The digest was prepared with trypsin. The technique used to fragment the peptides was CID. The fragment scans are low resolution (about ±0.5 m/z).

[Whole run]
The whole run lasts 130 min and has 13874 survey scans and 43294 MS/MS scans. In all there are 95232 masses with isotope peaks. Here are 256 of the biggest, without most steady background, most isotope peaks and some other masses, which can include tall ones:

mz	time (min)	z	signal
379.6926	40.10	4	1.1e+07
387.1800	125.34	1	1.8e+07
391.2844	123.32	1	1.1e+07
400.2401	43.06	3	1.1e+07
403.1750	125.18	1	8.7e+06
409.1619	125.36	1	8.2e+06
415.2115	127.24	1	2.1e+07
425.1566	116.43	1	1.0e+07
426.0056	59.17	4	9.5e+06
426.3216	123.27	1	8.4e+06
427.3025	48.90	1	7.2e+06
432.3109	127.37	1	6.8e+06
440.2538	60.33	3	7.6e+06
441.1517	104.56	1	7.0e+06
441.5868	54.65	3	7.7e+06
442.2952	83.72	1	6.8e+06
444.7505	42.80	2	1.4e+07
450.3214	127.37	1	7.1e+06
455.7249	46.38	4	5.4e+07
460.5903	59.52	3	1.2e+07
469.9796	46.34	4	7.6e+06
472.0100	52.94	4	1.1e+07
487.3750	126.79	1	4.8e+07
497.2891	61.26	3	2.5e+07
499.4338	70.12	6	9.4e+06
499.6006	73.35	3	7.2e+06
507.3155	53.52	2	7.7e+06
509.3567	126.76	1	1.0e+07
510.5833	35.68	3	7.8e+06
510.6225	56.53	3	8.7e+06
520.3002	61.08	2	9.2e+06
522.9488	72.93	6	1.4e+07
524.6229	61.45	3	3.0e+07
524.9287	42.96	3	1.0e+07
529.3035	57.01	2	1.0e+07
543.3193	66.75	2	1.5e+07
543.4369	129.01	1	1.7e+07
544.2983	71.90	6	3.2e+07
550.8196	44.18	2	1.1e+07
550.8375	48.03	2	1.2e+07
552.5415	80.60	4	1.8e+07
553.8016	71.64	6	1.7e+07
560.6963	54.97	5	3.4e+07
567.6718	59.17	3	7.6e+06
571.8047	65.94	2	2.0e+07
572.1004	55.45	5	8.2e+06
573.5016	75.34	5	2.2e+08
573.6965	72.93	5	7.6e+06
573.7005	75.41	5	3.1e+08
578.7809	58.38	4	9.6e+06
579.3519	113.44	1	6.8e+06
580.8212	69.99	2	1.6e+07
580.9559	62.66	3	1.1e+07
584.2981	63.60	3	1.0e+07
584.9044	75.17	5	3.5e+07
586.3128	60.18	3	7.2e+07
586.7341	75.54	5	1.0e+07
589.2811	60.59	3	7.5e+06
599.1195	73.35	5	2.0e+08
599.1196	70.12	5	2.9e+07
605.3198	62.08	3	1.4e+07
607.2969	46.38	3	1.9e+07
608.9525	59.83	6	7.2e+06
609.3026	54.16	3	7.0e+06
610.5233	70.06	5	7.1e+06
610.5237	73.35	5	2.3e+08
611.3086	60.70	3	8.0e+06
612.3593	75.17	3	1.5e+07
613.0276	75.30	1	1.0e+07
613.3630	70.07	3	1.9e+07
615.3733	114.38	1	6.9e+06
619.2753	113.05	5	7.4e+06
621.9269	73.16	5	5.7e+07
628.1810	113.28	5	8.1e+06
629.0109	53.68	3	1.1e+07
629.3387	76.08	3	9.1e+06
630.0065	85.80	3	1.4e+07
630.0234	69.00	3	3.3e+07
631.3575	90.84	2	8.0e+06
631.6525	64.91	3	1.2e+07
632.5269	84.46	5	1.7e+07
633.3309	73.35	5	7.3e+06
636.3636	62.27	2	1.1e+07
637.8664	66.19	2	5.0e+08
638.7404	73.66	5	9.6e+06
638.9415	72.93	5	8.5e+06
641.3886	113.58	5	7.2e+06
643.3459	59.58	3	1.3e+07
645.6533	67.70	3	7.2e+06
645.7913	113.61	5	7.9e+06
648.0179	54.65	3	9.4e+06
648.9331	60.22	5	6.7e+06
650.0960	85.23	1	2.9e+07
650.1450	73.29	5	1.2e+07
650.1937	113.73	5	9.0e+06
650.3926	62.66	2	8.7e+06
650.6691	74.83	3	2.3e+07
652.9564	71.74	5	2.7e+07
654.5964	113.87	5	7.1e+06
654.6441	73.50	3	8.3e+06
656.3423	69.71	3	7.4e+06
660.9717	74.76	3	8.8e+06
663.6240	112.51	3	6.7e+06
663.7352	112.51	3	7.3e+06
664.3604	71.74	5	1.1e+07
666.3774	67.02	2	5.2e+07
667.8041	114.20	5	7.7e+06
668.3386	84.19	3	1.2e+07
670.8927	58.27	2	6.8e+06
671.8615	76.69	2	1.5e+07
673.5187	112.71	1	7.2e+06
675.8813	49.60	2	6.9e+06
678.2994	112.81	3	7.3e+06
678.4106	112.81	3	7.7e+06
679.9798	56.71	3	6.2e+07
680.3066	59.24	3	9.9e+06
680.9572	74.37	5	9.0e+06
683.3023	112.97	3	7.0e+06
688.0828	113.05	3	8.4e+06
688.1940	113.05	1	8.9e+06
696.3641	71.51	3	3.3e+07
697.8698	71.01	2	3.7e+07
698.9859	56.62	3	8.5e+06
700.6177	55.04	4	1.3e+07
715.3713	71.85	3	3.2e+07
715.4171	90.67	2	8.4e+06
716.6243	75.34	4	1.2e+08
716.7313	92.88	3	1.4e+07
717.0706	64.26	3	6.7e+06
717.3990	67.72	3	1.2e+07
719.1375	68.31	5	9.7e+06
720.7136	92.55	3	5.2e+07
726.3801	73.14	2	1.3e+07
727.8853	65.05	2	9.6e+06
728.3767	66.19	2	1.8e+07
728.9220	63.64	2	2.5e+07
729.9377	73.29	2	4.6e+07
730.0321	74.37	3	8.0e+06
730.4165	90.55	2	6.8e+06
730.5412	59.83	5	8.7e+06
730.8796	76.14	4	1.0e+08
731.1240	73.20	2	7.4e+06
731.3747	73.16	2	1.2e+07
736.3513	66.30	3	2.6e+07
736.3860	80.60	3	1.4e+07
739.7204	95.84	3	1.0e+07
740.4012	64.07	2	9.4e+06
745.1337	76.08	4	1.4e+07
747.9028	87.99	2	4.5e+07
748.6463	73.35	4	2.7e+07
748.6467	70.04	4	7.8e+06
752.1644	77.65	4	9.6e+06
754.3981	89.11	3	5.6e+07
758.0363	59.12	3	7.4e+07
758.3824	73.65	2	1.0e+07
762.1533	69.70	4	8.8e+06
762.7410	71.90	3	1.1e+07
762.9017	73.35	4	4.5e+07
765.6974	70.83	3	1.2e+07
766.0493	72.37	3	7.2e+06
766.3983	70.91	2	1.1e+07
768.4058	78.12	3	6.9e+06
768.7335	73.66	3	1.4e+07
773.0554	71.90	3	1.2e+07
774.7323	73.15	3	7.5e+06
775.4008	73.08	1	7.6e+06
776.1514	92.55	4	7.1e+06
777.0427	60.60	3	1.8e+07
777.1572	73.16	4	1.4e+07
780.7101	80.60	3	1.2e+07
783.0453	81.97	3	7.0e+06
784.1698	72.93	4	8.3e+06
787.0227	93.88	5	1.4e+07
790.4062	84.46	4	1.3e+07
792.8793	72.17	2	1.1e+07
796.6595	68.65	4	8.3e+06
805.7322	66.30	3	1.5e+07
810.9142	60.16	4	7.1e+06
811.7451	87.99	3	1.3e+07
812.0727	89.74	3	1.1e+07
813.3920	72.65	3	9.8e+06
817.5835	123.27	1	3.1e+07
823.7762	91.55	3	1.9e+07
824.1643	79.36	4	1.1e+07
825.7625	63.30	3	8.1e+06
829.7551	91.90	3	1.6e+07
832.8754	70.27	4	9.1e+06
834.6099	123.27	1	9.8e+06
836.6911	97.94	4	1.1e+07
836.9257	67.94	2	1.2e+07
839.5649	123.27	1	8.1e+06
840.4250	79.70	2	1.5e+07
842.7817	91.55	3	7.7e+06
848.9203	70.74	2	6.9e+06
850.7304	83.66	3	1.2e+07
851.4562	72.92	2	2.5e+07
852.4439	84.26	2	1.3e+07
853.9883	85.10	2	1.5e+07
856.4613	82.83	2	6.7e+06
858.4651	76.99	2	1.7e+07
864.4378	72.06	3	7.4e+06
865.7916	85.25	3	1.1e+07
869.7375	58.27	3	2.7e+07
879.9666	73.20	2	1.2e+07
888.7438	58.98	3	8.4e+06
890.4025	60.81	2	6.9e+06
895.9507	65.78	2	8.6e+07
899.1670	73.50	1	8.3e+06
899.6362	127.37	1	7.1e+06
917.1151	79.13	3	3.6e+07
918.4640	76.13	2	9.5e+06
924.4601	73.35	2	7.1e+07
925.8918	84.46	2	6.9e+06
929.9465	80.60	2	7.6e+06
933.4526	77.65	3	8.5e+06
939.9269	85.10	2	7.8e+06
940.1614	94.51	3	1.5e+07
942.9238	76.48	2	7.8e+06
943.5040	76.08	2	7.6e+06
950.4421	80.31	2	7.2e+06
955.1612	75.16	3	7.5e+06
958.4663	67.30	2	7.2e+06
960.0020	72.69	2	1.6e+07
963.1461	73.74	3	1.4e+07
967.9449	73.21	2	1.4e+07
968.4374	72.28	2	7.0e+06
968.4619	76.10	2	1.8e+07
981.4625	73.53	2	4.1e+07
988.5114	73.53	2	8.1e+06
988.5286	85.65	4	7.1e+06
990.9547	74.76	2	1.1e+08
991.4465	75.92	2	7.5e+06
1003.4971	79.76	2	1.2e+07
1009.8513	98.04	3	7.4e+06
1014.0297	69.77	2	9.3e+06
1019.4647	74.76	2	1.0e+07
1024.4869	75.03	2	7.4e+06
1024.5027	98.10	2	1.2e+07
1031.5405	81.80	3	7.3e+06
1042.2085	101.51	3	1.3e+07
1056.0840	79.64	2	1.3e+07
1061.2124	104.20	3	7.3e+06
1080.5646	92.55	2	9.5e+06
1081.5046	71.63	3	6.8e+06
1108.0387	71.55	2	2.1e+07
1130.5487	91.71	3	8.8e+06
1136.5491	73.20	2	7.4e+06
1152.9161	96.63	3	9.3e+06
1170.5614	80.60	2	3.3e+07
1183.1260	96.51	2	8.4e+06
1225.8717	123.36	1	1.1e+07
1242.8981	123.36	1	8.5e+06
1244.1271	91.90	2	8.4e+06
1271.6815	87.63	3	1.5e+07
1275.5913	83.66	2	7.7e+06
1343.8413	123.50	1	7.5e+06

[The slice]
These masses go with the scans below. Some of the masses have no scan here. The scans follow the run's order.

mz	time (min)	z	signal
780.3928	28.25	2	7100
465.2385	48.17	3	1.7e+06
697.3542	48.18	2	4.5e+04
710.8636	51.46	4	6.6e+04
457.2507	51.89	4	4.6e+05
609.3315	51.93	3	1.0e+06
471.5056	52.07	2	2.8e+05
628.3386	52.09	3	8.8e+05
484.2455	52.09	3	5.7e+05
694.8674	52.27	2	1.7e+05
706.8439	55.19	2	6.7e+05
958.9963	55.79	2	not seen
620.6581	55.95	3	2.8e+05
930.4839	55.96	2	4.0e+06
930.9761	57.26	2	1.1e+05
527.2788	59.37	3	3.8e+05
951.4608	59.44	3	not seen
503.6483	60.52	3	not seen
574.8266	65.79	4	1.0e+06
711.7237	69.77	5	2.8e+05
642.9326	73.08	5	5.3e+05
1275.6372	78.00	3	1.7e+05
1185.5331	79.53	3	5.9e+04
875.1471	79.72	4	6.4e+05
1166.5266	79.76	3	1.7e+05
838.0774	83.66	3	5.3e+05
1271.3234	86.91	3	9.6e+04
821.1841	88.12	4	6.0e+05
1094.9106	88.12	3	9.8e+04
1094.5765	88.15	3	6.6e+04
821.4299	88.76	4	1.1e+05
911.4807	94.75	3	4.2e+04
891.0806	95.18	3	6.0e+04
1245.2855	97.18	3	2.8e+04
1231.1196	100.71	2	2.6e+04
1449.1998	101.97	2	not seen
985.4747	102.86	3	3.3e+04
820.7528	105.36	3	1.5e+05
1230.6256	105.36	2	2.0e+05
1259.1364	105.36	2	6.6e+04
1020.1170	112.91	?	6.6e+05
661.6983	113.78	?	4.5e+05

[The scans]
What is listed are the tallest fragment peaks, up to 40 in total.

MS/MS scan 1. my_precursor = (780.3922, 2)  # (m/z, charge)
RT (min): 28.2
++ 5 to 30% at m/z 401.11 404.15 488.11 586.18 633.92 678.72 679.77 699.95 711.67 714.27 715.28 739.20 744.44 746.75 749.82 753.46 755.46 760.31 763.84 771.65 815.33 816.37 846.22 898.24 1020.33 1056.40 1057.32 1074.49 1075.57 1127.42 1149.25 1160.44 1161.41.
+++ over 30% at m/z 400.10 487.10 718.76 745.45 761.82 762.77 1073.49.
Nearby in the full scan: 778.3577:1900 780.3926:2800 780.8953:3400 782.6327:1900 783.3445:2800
Matches:
#1 [Carbamidomethyl]-GSGSSAQITQVSPQR | 0.70
Labelled peaks: {"y3": 400.10, "y3+i": 401.11, "y4": 487.10, "y4+i": 488.11, "y5": 586.18, "y13^2": 679.77, "y6": 714.27, "b8": 745.45, "y7": 815.33, "b9": 846.22, "y9 or b11-NH3": 1056.40, "b11": 1073.49, "b11+i": 1074.49, "y10": 1127.42, "b12": 1160.44, "b12+i": 1161.41}

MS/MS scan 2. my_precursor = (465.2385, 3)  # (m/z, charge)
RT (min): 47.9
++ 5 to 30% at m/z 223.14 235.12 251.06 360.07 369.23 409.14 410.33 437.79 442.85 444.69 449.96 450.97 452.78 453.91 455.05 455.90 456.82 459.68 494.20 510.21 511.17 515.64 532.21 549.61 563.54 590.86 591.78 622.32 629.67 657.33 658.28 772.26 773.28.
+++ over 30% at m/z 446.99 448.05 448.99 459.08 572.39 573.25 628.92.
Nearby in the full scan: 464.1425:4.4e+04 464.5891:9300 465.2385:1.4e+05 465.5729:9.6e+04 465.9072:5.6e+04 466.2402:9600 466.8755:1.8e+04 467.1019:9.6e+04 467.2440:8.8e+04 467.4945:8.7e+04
Matches:
#1 HIGWKDFTAYR | 0.99
Labelled peaks: {"a2": 223.14, "b2": 251.06, "b6-H2O^2": 360.07, "b6^2": 369.23, "y3": 409.14, "b7^2": 442.85, "y7^2": 450.97, "prec-H2O^3": 459.08, "b4": 494.20, "y4": 510.21, "y4+i": 511.17, "y9^2": 572.39, "b5": 622.32, "y10^2": 628.92, "y5": 657.33, "y5+i": 658.28, "y6": 772.26, "y6+i": 773.28}

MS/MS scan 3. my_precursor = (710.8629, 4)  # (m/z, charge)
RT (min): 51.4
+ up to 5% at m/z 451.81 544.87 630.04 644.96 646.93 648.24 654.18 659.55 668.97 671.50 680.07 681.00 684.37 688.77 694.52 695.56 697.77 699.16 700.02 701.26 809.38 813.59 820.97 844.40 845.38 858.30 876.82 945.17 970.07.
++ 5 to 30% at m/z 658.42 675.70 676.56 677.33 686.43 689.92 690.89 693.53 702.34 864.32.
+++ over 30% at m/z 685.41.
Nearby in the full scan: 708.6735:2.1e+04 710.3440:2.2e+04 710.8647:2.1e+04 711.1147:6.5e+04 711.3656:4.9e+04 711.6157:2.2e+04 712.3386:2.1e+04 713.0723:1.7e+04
Matches:
#1 [Carbamidomethyl]-LHHVSSLAWLDEHTLVTTSHDASVK | 0.15
#2 LHH[Carbamidomethyl]VSSLAWLDEHTLVTTSHDASVK | 0.10
#3 LH[Carbamidomethyl]HVSSLAWLDEHTLVTTSHDASVK | 0.10
Too few site-determining ions to place the modification firmly.
Labelled peaks (best match): {"b9^2": 544.87, "y12^2": 630.04, "y17^2": 970.07}

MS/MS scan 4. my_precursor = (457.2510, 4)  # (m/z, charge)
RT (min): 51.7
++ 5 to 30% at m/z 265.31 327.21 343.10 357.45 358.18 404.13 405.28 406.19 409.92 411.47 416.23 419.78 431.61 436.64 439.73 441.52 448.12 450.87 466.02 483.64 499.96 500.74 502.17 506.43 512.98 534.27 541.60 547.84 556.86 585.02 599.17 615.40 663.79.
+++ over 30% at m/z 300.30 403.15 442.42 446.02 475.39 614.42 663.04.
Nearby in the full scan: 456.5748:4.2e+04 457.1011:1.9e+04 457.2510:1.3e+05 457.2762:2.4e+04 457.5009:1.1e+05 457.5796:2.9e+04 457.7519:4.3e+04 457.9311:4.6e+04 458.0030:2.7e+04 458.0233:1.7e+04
Matches:
#1 GHYTIGKEIIDPVLDR | 0.90
Labelled peaks: {"y5^2": 300.30, "b3": 358.18, "y3": 403.15, "b12^3": 442.42, "b13^3": 475.39, "y4": 502.17, "b10^2": 556.86, "y5 or y10^2": 599.17, "b11^2": 614.42, "b12^2": 663.04}

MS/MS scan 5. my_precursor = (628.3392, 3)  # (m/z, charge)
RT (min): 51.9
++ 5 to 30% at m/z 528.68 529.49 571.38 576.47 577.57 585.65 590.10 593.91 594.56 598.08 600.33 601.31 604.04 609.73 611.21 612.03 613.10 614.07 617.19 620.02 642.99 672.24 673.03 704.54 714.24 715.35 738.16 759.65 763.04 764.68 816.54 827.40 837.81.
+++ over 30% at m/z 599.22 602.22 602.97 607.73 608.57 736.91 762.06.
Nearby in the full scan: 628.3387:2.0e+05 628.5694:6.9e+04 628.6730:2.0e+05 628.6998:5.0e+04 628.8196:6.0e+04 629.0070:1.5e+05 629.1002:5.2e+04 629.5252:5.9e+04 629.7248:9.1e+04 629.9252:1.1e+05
Matches:
#1 GH[Carbamidomethyl]YTIGKEIIDPVLDR | 0.20
#2 [Carbamidomethyl]-GHYTIGKEIIDPVLDR | 0.20
Too few site-determining ions to place the modification firmly.
Labelled peaks (best match): {"y5 or y10^2": 599.22, "b11^2": 642.99, "y6": 714.24, "y6+i": 715.35, "y14^2": 816.54, "y7": 827.40}

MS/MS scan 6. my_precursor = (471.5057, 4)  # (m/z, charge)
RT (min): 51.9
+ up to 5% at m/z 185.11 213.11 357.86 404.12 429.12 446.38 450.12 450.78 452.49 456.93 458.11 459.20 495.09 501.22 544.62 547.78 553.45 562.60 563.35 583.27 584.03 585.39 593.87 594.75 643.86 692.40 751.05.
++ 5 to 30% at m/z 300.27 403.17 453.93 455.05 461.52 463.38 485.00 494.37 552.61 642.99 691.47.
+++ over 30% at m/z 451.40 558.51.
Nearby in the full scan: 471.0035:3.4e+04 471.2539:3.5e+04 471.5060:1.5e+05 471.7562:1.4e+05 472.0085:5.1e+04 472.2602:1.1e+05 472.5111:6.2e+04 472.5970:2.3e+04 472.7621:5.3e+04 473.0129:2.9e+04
Matches:
#1 [Carbamidomethyl]-GHYTIGKEIIDPVLDR | 0.15
#2 GHYTIGKE[Carbamidomethyl]IIDPVLDR | 0.10
#3 GH[Carbamidomethyl]YTIGKEIIDPVLDR | 0.05
#4 GHYTIGK[Carbamidomethyl]EIIDPVLDR | 0.05
Too few site-determining ions to place the modification firmly.
Labelled peaks (best match): {"y5^2": 300.27, "y6^2": 357.86, "y3": 403.17, "y3+i": 404.12, "b12^3": 461.52, "b8-H2O^2": 463.38, "b13^3": 494.37, "b10^2": 585.39, "b11^2": 642.99, "b12^2": 691.47}

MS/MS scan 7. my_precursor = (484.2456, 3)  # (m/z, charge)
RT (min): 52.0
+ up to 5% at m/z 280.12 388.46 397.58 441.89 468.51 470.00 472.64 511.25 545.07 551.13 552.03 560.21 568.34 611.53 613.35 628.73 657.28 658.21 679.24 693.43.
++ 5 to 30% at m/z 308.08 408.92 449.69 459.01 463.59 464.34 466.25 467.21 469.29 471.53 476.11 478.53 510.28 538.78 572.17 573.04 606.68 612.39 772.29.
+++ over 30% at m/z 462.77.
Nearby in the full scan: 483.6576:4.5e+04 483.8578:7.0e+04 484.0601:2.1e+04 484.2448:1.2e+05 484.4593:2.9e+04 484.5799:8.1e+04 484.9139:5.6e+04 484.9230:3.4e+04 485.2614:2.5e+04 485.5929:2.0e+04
Against scan 2, the neutral mass is about 57.02 Da heavier. Recurring here: that scan's y4, y5, y6, y9^2 and y10^2. Shifted by that mass: that scan's b2 to 308.08, b4 to 551.13, b5 to 679.24.
Matches:
#1 [Carbamidomethyl]-HIGWKDFTAYR | 0.55
#2 H[Carbamidomethyl]IGWKDFTAYR | 0.35
Too few site-determining ions to place the modification firmly.
Labelled peaks (best match): {"a2": 280.12, "b2": 308.08, "prec-H2O^3": 478.53, "y4": 510.28, "y4+i": 511.25, "b4": 551.13, "y9^2": 572.17, "y10^2": 628.73, "y5": 657.28, "b5": 679.24, "y6": 772.29}

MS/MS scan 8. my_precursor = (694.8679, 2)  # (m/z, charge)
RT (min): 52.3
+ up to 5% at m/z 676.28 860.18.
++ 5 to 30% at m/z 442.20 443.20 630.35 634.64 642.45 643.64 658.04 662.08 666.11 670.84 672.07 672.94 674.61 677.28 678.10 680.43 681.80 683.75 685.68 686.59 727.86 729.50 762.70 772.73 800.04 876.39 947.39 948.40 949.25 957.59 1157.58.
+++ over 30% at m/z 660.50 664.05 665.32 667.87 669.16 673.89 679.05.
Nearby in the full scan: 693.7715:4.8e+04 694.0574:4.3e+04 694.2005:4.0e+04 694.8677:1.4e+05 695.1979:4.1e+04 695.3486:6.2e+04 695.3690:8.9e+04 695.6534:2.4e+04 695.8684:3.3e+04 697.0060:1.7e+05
Matches:
#1 [Carbamidomethyl]-RLDSVTWLEGR | 0.20
#2 RLD[Carbamidomethyl]SVTWLEGR | 0.10
Too few site-determining ions to place the modification firmly.
Labelled peaks (best match): {"b3": 442.20, "y5-H2O": 642.45, "y5-H2O+i": 643.64, "y5": 660.50, "b6": 729.50, "y8": 947.39, "y8+i": 948.40}

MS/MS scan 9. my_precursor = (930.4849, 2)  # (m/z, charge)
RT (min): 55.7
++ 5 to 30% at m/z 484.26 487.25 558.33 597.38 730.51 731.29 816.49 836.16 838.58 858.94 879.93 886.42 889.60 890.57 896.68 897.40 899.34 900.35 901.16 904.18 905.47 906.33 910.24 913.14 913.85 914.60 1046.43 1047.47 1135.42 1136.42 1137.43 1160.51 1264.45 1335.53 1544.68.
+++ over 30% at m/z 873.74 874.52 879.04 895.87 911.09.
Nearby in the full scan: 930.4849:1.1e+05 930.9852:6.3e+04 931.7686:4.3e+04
Matches:
#1 LLGEIAQGNENYAGIAAR | 0.90
Labelled peaks: {"y5": 487.25, "y6": 558.33, "b6": 597.38, "y17^2": 873.74, "y11": 1135.42}

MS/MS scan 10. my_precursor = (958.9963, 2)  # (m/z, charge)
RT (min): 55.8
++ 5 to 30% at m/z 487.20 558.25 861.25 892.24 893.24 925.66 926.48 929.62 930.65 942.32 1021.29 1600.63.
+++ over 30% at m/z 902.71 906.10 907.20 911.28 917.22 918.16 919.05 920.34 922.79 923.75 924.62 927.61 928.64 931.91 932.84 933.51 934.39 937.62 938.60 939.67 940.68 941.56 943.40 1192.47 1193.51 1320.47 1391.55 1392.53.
Matches:
#1 LLGEIAQGNE[Carbamidomethyl]NYAGIAAR | 0.30
Labelled peaks: {"y5": 487.20, "y6": 558.25, "y17-H2O^2": 893.24, "y17^2": 902.71, "y9": 1021.29, "y11": 1192.47, "y11+i": 1193.51, "y12": 1320.47, "y13": 1391.55, "y13+i": 1392.53, "b15": 1600.63}

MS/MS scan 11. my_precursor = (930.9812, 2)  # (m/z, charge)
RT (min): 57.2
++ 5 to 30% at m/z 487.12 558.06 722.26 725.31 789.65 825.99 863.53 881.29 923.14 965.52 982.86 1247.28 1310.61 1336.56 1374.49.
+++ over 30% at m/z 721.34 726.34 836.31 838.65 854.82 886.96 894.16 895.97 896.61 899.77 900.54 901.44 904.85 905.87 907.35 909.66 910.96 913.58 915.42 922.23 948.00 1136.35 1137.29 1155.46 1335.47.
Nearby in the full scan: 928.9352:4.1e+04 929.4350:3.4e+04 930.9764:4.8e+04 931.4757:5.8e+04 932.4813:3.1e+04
Matches:
#1 LLGEIAQGNEN[Deamidated]YAGIAAR | 0.80
Labelled peaks: {"y5": 487.12, "y6": 558.06, "y7": 721.34, "y7+i": 722.26, "b7": 725.31, "y15^2": 789.65, "y8": 836.31, "prec-H2O^2": 922.23, "y9": 965.52, "y11": 1136.35, "y11+i": 1137.29, "y13": 1335.47, "y13+i": 1336.56, "b13": 1374.49}

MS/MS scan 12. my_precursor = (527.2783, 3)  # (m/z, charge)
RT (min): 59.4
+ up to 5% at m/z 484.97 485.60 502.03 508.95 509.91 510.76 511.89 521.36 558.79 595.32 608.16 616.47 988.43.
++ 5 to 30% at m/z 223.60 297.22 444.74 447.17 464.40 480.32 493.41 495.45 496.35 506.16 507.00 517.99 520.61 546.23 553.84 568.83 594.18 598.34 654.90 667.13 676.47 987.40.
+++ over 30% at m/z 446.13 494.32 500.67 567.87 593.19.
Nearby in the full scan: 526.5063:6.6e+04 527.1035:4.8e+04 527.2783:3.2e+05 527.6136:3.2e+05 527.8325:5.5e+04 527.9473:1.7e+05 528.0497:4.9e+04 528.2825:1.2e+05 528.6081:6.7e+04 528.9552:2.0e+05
Matches:
#1 RLLFDQDVFPSSR | 0.90
Labelled peaks: {"y4^2": 223.60, "y5^2": 297.22, "b7^2": 444.74, "y4": 446.13, "y4+i": 447.17, "b8^2": 494.32, "b9-H2O^2": 558.79, "b9^2": 567.87, "y5": 593.19, "y5+i": 594.18, "b10^2": 616.47, "b8": 987.40, "b8+i": 988.43}

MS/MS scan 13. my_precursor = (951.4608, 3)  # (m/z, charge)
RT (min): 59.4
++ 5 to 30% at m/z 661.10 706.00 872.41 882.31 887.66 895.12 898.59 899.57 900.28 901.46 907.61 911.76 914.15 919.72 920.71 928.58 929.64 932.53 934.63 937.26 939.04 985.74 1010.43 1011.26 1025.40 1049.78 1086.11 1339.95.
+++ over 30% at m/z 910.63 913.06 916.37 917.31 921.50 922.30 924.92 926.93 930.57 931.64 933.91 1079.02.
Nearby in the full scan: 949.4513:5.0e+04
Matches: unknown

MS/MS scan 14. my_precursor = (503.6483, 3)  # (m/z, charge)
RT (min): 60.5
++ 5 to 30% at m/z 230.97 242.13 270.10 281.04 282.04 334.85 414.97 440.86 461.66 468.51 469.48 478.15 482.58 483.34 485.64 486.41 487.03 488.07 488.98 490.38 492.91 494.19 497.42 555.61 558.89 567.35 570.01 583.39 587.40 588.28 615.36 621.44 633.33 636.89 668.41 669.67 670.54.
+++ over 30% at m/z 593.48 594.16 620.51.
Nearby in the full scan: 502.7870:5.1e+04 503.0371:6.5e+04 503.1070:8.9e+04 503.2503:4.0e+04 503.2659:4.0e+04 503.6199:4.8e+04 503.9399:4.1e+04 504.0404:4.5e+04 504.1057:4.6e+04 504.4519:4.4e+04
Matches: none found

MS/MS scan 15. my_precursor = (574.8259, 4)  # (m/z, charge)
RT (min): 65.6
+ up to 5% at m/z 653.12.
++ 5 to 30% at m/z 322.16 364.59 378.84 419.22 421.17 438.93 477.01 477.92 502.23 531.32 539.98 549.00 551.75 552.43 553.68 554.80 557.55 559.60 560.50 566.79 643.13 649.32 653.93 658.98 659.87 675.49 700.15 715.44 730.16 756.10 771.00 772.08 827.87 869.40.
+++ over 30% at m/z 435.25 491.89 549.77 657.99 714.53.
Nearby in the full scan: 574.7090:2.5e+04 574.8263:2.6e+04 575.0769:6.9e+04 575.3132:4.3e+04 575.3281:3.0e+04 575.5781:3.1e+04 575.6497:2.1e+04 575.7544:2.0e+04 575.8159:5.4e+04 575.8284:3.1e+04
Matches:
#1 RHMFALLLPNISDASIELKK | 0.90
Labelled peaks: {"b5^2": 322.16, "b6^2": 378.84, "b7^2": 435.25, "y12^3": 438.93, "b8^2": 491.89, "b5": 643.13, "b11^2": 653.93, "y12^2": 657.99, "y13^2": 714.53, "y14^2": 771.00, "y15^2": 827.87, "b7": 869.40}

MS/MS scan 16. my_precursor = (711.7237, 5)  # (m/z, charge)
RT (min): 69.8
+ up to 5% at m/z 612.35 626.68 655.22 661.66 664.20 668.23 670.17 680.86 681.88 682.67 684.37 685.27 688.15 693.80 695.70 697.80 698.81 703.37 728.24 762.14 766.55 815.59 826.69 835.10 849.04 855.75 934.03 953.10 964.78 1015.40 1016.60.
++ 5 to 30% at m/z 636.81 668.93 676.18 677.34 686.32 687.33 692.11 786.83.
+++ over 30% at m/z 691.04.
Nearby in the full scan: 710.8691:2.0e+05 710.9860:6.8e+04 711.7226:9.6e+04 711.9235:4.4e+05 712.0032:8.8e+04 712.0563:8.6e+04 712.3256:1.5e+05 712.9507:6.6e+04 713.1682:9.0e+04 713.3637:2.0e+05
Matches: none found

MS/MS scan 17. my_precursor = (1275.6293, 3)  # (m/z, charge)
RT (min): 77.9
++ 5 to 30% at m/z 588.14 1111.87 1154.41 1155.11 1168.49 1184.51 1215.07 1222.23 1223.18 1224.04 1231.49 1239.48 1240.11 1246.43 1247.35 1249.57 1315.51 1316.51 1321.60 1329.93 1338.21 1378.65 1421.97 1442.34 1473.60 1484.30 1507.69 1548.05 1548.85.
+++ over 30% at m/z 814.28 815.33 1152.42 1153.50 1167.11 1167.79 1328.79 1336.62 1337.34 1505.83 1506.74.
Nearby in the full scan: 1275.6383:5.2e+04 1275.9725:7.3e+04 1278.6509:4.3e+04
Matches:
#1 QVYQIVKPLNPN[Deamidated]FC[Carbamidomethyl]FLQC[Carbamidomethyl]TSAYPLQPEDANLR | 0.25
#2 QVYQIVKPLNPNFC[Carbamidomethyl]FLQC[Carbamidomethyl]TSAYPLQPEDAN[Deamidated]LR | 0.20
#3 QVYQIVKPLNPNFC[Carbamidomethyl]FLQ[Deamidated]C[Carbamidomethyl]TSAYPLQPEDANLR | 0.15
#4 QVYQIVKPLN[Deamidated]PNFC[Carbamidomethyl]FLQC[Carbamidomethyl]TSAYPLQPEDANLR | 0.15
Too few site-determining ions to place the modification firmly.
Labelled peaks (best match): {"y5": 588.14, "y7": 814.28, "y7+i": 815.33, "y10": 1152.42, "y10+i": 1153.50, "b21-H2O^2": 1246.43, "y11": 1315.51, "y11+i": 1316.51, "y22^2": 1321.60, "b22^2": 1337.34, "y23^2 or b12-NH3": 1378.65, "b24^2": 1442.34, "y13": 1473.60, "b25^2": 1505.83, "y26^2": 1548.05}

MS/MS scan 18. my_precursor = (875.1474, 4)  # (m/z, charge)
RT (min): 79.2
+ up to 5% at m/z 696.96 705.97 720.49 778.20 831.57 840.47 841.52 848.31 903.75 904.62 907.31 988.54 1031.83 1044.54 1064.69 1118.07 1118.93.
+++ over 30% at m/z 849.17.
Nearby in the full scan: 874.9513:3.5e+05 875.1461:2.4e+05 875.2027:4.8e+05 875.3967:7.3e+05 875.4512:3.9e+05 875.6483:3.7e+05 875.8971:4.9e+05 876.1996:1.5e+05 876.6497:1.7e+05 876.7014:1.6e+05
Matches:
#1 AHC[Carbamidomethyl]LSEVEHDTMPADLPAIAADFVEDQEVC[Carbamidomethyl]K | 0.90
Labelled peaks: {"b28^3": 1031.83}

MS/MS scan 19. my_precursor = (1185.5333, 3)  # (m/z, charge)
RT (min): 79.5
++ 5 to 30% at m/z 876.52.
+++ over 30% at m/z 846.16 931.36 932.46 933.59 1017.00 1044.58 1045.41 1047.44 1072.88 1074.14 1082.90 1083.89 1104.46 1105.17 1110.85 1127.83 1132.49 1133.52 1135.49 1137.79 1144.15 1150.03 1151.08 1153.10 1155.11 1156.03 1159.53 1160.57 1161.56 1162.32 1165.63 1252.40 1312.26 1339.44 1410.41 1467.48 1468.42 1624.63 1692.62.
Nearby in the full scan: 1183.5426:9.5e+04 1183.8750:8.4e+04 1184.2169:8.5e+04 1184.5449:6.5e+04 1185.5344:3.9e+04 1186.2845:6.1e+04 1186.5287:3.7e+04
Matches:
#1 [Carbamidomethyl]-AHC[Carbamidomethyl]LSEVEHDTMPADLPAIAADFVEDQEVC[Carbamidomethyl]K | 0.20
#2 AHC[Carbamidomethyl]LSEVEH[Carbamidomethyl]DTMPADLPAIAADFVEDQEVC[Carbamidomethyl]K | 0.05
#3 AH[Carbamidomethyl]C[Carbamidomethyl]LSEVEHDTMPADLPAIAADFVEDQEVC[Carbamidomethyl]K | 0.05
Too few site-determining ions to place the modification firmly.
Labelled peaks (best match): {"y15^2": 846.16, "b16^2": 932.46, "y19^2": 1044.58, "b19^2": 1072.88, "b21^2": 1144.15, "y11": 1339.44, "y12": 1410.41, "b12": 1467.48, "b29^2": 1624.63}

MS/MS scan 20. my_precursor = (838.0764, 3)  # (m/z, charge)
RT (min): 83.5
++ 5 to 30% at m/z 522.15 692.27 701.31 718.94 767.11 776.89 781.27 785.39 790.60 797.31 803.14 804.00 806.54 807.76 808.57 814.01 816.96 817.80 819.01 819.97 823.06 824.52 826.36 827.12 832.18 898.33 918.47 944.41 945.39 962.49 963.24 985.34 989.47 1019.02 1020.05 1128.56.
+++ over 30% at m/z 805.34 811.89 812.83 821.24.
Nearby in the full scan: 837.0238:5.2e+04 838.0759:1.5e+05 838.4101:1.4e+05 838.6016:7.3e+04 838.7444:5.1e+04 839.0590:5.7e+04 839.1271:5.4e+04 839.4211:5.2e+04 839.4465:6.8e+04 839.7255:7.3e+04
Matches: no confident match

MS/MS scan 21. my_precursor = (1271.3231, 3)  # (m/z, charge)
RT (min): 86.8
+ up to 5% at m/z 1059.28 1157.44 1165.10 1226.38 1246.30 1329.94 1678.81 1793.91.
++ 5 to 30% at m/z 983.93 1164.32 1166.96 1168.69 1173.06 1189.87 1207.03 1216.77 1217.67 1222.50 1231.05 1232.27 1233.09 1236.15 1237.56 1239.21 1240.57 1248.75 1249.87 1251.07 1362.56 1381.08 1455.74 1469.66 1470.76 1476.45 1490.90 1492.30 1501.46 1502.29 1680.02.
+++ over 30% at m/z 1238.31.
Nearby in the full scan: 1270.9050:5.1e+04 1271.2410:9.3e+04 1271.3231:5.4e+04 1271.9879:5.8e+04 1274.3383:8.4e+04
Matches:
#1 IIGAVDQIQLTQAQLEERQAEMEGAVQSIQGELSK at M+1 | 0.20
#2 IIGAVDQIQLTQAQLEERQ[Deamidated]AEMEGAVQSIQGELSK | 0.15
#3 IIGAVDQIQLTQAQ[Deamidated]LEERQAEMEGAVQSIQGELSK | 0.05
Labelled peaks (best match): {"y21^2": 1166.96, "y12": 1216.77, "y12+i": 1217.67, "y27^2": 1501.46}

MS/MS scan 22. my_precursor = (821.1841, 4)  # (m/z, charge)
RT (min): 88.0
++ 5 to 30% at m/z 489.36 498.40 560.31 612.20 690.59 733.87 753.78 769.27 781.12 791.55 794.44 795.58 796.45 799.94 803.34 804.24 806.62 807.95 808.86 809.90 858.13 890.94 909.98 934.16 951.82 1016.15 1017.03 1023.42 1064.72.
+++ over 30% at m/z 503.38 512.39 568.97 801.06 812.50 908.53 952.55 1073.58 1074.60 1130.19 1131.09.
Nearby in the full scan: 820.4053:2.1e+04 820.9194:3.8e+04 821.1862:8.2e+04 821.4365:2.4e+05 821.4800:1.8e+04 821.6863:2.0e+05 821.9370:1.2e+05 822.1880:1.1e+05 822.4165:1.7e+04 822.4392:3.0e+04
Matches:
#1 IRVENPNSLLDQSTALLTLWVDREGENAK | 0.90
Labelled peaks: {"b9^2": 512.39, "b10^2": 568.97, "b13^2": 733.87, "y15^2 or y23^3": 858.13, "y16^2": 908.53, "b8": 909.98, "y17^2": 951.82, "y19^2": 1073.58, "y20^2": 1130.19}

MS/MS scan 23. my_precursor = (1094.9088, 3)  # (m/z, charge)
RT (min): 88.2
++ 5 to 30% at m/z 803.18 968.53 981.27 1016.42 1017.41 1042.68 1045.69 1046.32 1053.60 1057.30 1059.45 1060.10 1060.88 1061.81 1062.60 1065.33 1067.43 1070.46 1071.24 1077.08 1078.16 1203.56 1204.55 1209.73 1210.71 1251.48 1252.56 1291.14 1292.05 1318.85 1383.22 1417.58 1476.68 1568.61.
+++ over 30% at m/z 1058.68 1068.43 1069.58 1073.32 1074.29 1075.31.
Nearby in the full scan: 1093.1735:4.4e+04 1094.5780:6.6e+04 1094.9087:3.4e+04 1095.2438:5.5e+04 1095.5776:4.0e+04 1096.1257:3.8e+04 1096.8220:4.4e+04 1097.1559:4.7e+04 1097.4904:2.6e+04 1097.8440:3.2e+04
Matches:
#1 IRVENPNSLLDQSTALLTLWVDREGENAK at M+1 | 0.75
Labelled peaks: {"y7": 803.18, "y19^2": 1073.32, "y10": 1203.56, "b11": 1251.48, "y12": 1417.58, "b28^2": 1568.61}

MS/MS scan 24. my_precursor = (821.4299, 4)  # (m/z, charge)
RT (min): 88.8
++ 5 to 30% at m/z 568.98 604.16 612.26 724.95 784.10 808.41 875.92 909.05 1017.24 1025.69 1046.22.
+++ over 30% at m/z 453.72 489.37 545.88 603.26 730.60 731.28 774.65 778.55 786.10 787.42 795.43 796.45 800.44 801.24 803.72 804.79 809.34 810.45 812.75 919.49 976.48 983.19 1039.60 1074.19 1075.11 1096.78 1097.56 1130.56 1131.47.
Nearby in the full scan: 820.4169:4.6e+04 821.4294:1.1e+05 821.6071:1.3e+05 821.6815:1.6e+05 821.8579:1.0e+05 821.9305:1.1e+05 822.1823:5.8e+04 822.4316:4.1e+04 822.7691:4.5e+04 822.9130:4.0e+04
Matches:
#1 IRVENPNSLLDQSTALLTLWVDR[Deamidated]EGENAK | 0.50
#2 IRVENPNSLLDQSTALLTLWVDREGEN[Deamidated]AK | 0.25
Too few site-determining ions to place the modification firmly.
Labelled peaks (best match): {"b10^2": 568.98, "b5": 612.26, "b13-H2O^2": 724.95, "y16^2": 909.05, "y8": 919.49, "b28^3": 1046.22, "y19^2": 1074.19, "y20^2": 1130.56}

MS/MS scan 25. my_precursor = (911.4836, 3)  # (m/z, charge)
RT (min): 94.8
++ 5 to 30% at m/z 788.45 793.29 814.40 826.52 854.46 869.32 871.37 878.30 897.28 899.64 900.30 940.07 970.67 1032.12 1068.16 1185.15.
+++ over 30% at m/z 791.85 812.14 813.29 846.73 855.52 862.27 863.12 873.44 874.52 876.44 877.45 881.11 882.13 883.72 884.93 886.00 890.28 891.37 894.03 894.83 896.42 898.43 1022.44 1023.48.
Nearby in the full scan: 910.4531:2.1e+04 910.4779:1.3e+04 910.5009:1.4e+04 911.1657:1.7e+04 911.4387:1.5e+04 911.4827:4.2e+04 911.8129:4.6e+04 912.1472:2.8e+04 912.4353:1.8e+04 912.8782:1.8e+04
Matches:
#1 [Carbamidomethyl]-VASVYESPGFFLNLEPIPGALDALR | 0.30
Labelled peaks: {"b7": 793.29, "y8": 812.14, "y8+i": 813.29, "b8": 890.28, "y18^2": 970.67, "y10": 1022.44, "y10+i": 1023.48}

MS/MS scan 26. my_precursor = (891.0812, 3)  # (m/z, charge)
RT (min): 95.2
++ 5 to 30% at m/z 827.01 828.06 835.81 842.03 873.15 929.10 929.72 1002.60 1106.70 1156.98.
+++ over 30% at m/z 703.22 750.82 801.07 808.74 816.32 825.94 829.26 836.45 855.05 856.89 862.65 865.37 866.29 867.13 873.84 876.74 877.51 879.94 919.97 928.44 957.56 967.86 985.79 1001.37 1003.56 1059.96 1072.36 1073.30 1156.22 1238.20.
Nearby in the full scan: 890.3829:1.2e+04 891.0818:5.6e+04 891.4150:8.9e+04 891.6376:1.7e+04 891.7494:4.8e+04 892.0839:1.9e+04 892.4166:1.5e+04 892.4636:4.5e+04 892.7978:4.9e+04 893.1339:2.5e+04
Matches:
#1 [Carbamidomethyl]-IYDDDFFQNLDGVANALDNIDAR | 0.25
Labelled peaks: {"y6": 703.22, "b12^2": 750.82, "y7": 816.32, "b14^2": 835.81, "b16^2": 928.44, "y9": 1001.37, "y10": 1072.36, "y10+i": 1073.30, "b20^2": 1156.22}

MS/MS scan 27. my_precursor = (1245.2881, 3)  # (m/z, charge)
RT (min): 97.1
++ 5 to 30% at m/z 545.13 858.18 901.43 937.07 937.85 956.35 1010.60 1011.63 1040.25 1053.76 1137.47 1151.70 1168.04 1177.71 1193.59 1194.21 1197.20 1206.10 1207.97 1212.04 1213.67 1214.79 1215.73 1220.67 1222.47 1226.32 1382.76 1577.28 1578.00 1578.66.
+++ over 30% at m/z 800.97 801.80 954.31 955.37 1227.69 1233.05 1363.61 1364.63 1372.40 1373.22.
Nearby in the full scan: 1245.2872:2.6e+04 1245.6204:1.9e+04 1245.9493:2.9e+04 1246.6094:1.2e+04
Matches:
#1 VLVM[Oxidation]GIVDLNPESFAISLTC[Carbamidomethyl]GDSEDPPADVAIELK at M+3 | 0.55
Labelled peaks: {"b17^2": 901.43}

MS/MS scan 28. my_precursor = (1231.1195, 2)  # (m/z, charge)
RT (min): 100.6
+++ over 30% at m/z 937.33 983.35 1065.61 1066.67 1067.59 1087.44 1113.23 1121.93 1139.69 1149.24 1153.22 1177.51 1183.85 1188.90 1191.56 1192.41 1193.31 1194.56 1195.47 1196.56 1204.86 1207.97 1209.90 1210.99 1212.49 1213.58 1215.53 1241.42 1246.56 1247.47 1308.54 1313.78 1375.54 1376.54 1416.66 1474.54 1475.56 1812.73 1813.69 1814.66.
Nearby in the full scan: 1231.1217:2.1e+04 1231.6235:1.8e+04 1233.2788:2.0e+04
Matches:
#1 GDDFLTPAGLVEPLVVDFGN[Deamidated]AWK | 0.70
Labelled peaks: {"y8": 937.33, "y20^2": 1087.44, "y10": 1149.24, "b12": 1215.53, "y11": 1246.56, "y11+i": 1247.47, "y12": 1375.54, "y12+i": 1376.54, "y13": 1474.54, "y13+i": 1475.56, "y17": 1812.73, "y17+i": 1813.69}

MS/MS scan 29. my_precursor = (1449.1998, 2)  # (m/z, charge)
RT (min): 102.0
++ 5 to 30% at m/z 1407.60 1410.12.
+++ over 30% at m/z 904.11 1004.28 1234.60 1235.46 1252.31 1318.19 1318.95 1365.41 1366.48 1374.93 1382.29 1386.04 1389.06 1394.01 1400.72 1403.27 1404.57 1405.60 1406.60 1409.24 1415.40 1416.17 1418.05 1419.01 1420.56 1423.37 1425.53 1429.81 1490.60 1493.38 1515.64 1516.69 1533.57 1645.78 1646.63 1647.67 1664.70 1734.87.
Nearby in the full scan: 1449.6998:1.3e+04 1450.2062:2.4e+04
Matches:
#1 FDPTQFQDC[Carbamidomethyl]IIQGLTETGTDLEAVAK | 0.60
Labelled peaks: {"y10": 1004.28, "y12": 1234.60, "y12+i": 1235.46, "b10": 1252.31, "y24^2": 1318.19, "b11": 1365.41, "y14": 1404.57, "y14+i": 1405.60, "y16": 1645.78, "y16+i": 1646.63}

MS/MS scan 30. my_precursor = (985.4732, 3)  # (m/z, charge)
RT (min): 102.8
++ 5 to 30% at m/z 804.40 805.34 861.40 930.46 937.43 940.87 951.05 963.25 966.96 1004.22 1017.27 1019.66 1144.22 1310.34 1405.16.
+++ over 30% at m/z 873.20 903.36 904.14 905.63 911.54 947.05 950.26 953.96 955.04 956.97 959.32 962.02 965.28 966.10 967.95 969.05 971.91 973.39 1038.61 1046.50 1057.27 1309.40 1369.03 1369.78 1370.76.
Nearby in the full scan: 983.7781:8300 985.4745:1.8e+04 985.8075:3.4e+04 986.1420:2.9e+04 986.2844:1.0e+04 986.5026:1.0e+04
Matches:
#1 [Carbamidomethyl]-FDPTQFQDC[Carbamidomethyl]IIQGLTETGTDLEAVAK | 0.35
Labelled peaks: {"b13^2": 804.40, "b14^2": 861.40, "y9": 903.36, "b15^2": 911.54, "y19^2 or b17-H2O^2": 1017.27, "b24^2": 1369.03}

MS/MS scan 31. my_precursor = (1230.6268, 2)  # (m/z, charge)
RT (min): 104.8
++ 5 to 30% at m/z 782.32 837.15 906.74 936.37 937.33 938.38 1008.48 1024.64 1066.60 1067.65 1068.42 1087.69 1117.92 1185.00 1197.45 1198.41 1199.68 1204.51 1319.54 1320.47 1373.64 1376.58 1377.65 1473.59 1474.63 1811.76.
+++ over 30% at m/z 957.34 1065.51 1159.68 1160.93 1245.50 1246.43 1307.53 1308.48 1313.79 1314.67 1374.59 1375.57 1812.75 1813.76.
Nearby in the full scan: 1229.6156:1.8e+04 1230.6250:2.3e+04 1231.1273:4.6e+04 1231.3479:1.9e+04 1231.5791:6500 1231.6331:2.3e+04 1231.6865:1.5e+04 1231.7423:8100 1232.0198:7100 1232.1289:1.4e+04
Matches:
#1 GDDFLTPAGLVEPLVVDFGNAWK | 0.90
Labelled peaks: {"y7": 837.15, "y17^2": 906.74, "y8": 936.37, "y18^2": 957.34, "b11-H2O": 1068.42, "b12-H2O": 1197.45, "y11": 1245.50, "y11+i": 1246.43, "y12": 1374.59, "y12+i": 1375.57, "y13": 1473.59, "y17": 1811.76}

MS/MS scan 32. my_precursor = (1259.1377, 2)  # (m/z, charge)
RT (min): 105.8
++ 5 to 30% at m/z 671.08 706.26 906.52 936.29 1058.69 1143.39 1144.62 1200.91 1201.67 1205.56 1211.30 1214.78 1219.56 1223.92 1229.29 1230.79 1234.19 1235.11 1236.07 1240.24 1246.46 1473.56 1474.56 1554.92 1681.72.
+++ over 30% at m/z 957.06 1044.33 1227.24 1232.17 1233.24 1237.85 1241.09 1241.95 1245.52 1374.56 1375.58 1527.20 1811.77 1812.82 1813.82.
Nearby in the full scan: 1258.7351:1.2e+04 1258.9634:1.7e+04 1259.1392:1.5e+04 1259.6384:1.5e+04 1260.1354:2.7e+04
Matches:
#1 [Carbamidomethyl]-GDDFLTPAGLVEPLVVDFGNAWK | 0.35
Labelled peaks: {"b6": 706.26, "y17^2": 906.52, "y8": 936.29, "y18^2": 957.06, "b10": 1044.33, "b11": 1143.39, "y11": 1245.52, "y11+i": 1246.46, "y12": 1374.56, "y12+i": 1375.58, "y13": 1473.56, "y13+i": 1474.56, "y17": 1811.77, "y17+i": 1812.82}

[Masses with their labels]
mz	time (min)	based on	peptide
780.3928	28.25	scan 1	[Carbamidomethyl]-GSGSSAQITQVSPQR (uncertain)
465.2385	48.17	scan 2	HIGWKDFTAYR
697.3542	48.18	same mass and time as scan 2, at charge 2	HIGWKDFTAYR
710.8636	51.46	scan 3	[Carbamidomethyl]-LHHVSSLAWLDEHTLVTTSHDASVK (only a guess)
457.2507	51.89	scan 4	GHYTIGKEIIDPVLDR
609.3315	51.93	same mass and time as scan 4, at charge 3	GHYTIGKEIIDPVLDR
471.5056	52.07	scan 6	[Carbamidomethyl]-GHYTIGKEIIDPVLDR (only a guess)
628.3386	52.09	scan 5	GH[Carbamidomethyl]YTIGKEIIDPVLDR (only a guess)
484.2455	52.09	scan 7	[Carbamidomethyl]-HIGWKDFTAYR (site uncertain)
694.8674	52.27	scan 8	[Carbamidomethyl]-RLDSVTWLEGR (only a guess)
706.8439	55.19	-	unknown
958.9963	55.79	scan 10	LLGEIAQGNE[Carbamidomethyl]NYAGIAAR (only a guess)
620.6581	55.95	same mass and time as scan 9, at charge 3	LLGEIAQGNENYAGIAAR
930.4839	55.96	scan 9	LLGEIAQGNENYAGIAAR
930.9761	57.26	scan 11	LLGEIAQGNEN[Deamidated]YAGIAAR (uncertain)
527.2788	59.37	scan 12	RLLFDQDVFPSSR
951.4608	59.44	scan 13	unknown
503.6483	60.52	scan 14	unknown
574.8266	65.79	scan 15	RHMFALLLPNISDASIELKK
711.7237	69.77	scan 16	unknown
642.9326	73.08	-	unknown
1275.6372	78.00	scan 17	QVYQIVKPLNPN[Deamidated]FC[Carbamidomethyl]FLQC[Carbamidomethyl]TSAYPLQPEDANLR (only a guess)
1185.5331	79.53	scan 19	[Carbamidomethyl]-AHC[Carbamidomethyl]LSEVEHDTMPADLPAIAADFVEDQEVC[Carbamidomethyl]K (only a guess)
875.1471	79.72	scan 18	AHC[Carbamidomethyl]LSEVEHDTMPADLPAIAADFVEDQEVC[Carbamidomethyl]K
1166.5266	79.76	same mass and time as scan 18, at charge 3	AHC[Carbamidomethyl]LSEVEHDTMPADLPAIAADFVEDQEVC[Carbamidomethyl]K
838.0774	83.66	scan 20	unknown
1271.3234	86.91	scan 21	IIGAVDQIQLTQAQLEERQAEMEGAVQSIQGELSK at M+1 (only a guess)
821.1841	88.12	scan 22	IRVENPNSLLDQSTALLTLWVDREGENAK
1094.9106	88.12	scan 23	IRVENPNSLLDQSTALLTLWVDREGENAK at M+1 (uncertain)
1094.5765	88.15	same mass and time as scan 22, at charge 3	IRVENPNSLLDQSTALLTLWVDREGENAK
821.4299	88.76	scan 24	IRVENPNSLLDQSTALLTLWVDR[Deamidated]EGENAK (only a guess)
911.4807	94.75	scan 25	[Carbamidomethyl]-VASVYESPGFFLNLEPIPGALDALR (only a guess)
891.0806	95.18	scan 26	[Carbamidomethyl]-IYDDDFFQNLDGVANALDNIDAR (only a guess)
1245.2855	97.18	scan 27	VLVM[Oxidation]GIVDLNPESFAISLTC[Carbamidomethyl]GDSEDPPADVAIELK at M+3 (uncertain)
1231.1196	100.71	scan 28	GDDFLTPAGLVEPLVVDFGN[Deamidated]AWK (uncertain)
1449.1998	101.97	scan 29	FDPTQFQDC[Carbamidomethyl]IIQGLTETGTDLEAVAK (uncertain)
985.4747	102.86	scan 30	[Carbamidomethyl]-FDPTQFQDC[Carbamidomethyl]IIQGLTETGTDLEAVAK (only a guess)
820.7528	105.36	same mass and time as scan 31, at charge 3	GDDFLTPAGLVEPLVVDFGNAWK
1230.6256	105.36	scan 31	GDDFLTPAGLVEPLVVDFGNAWK
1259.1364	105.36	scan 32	[Carbamidomethyl]-GDDFLTPAGLVEPLVVDFGNAWK (only a guess)
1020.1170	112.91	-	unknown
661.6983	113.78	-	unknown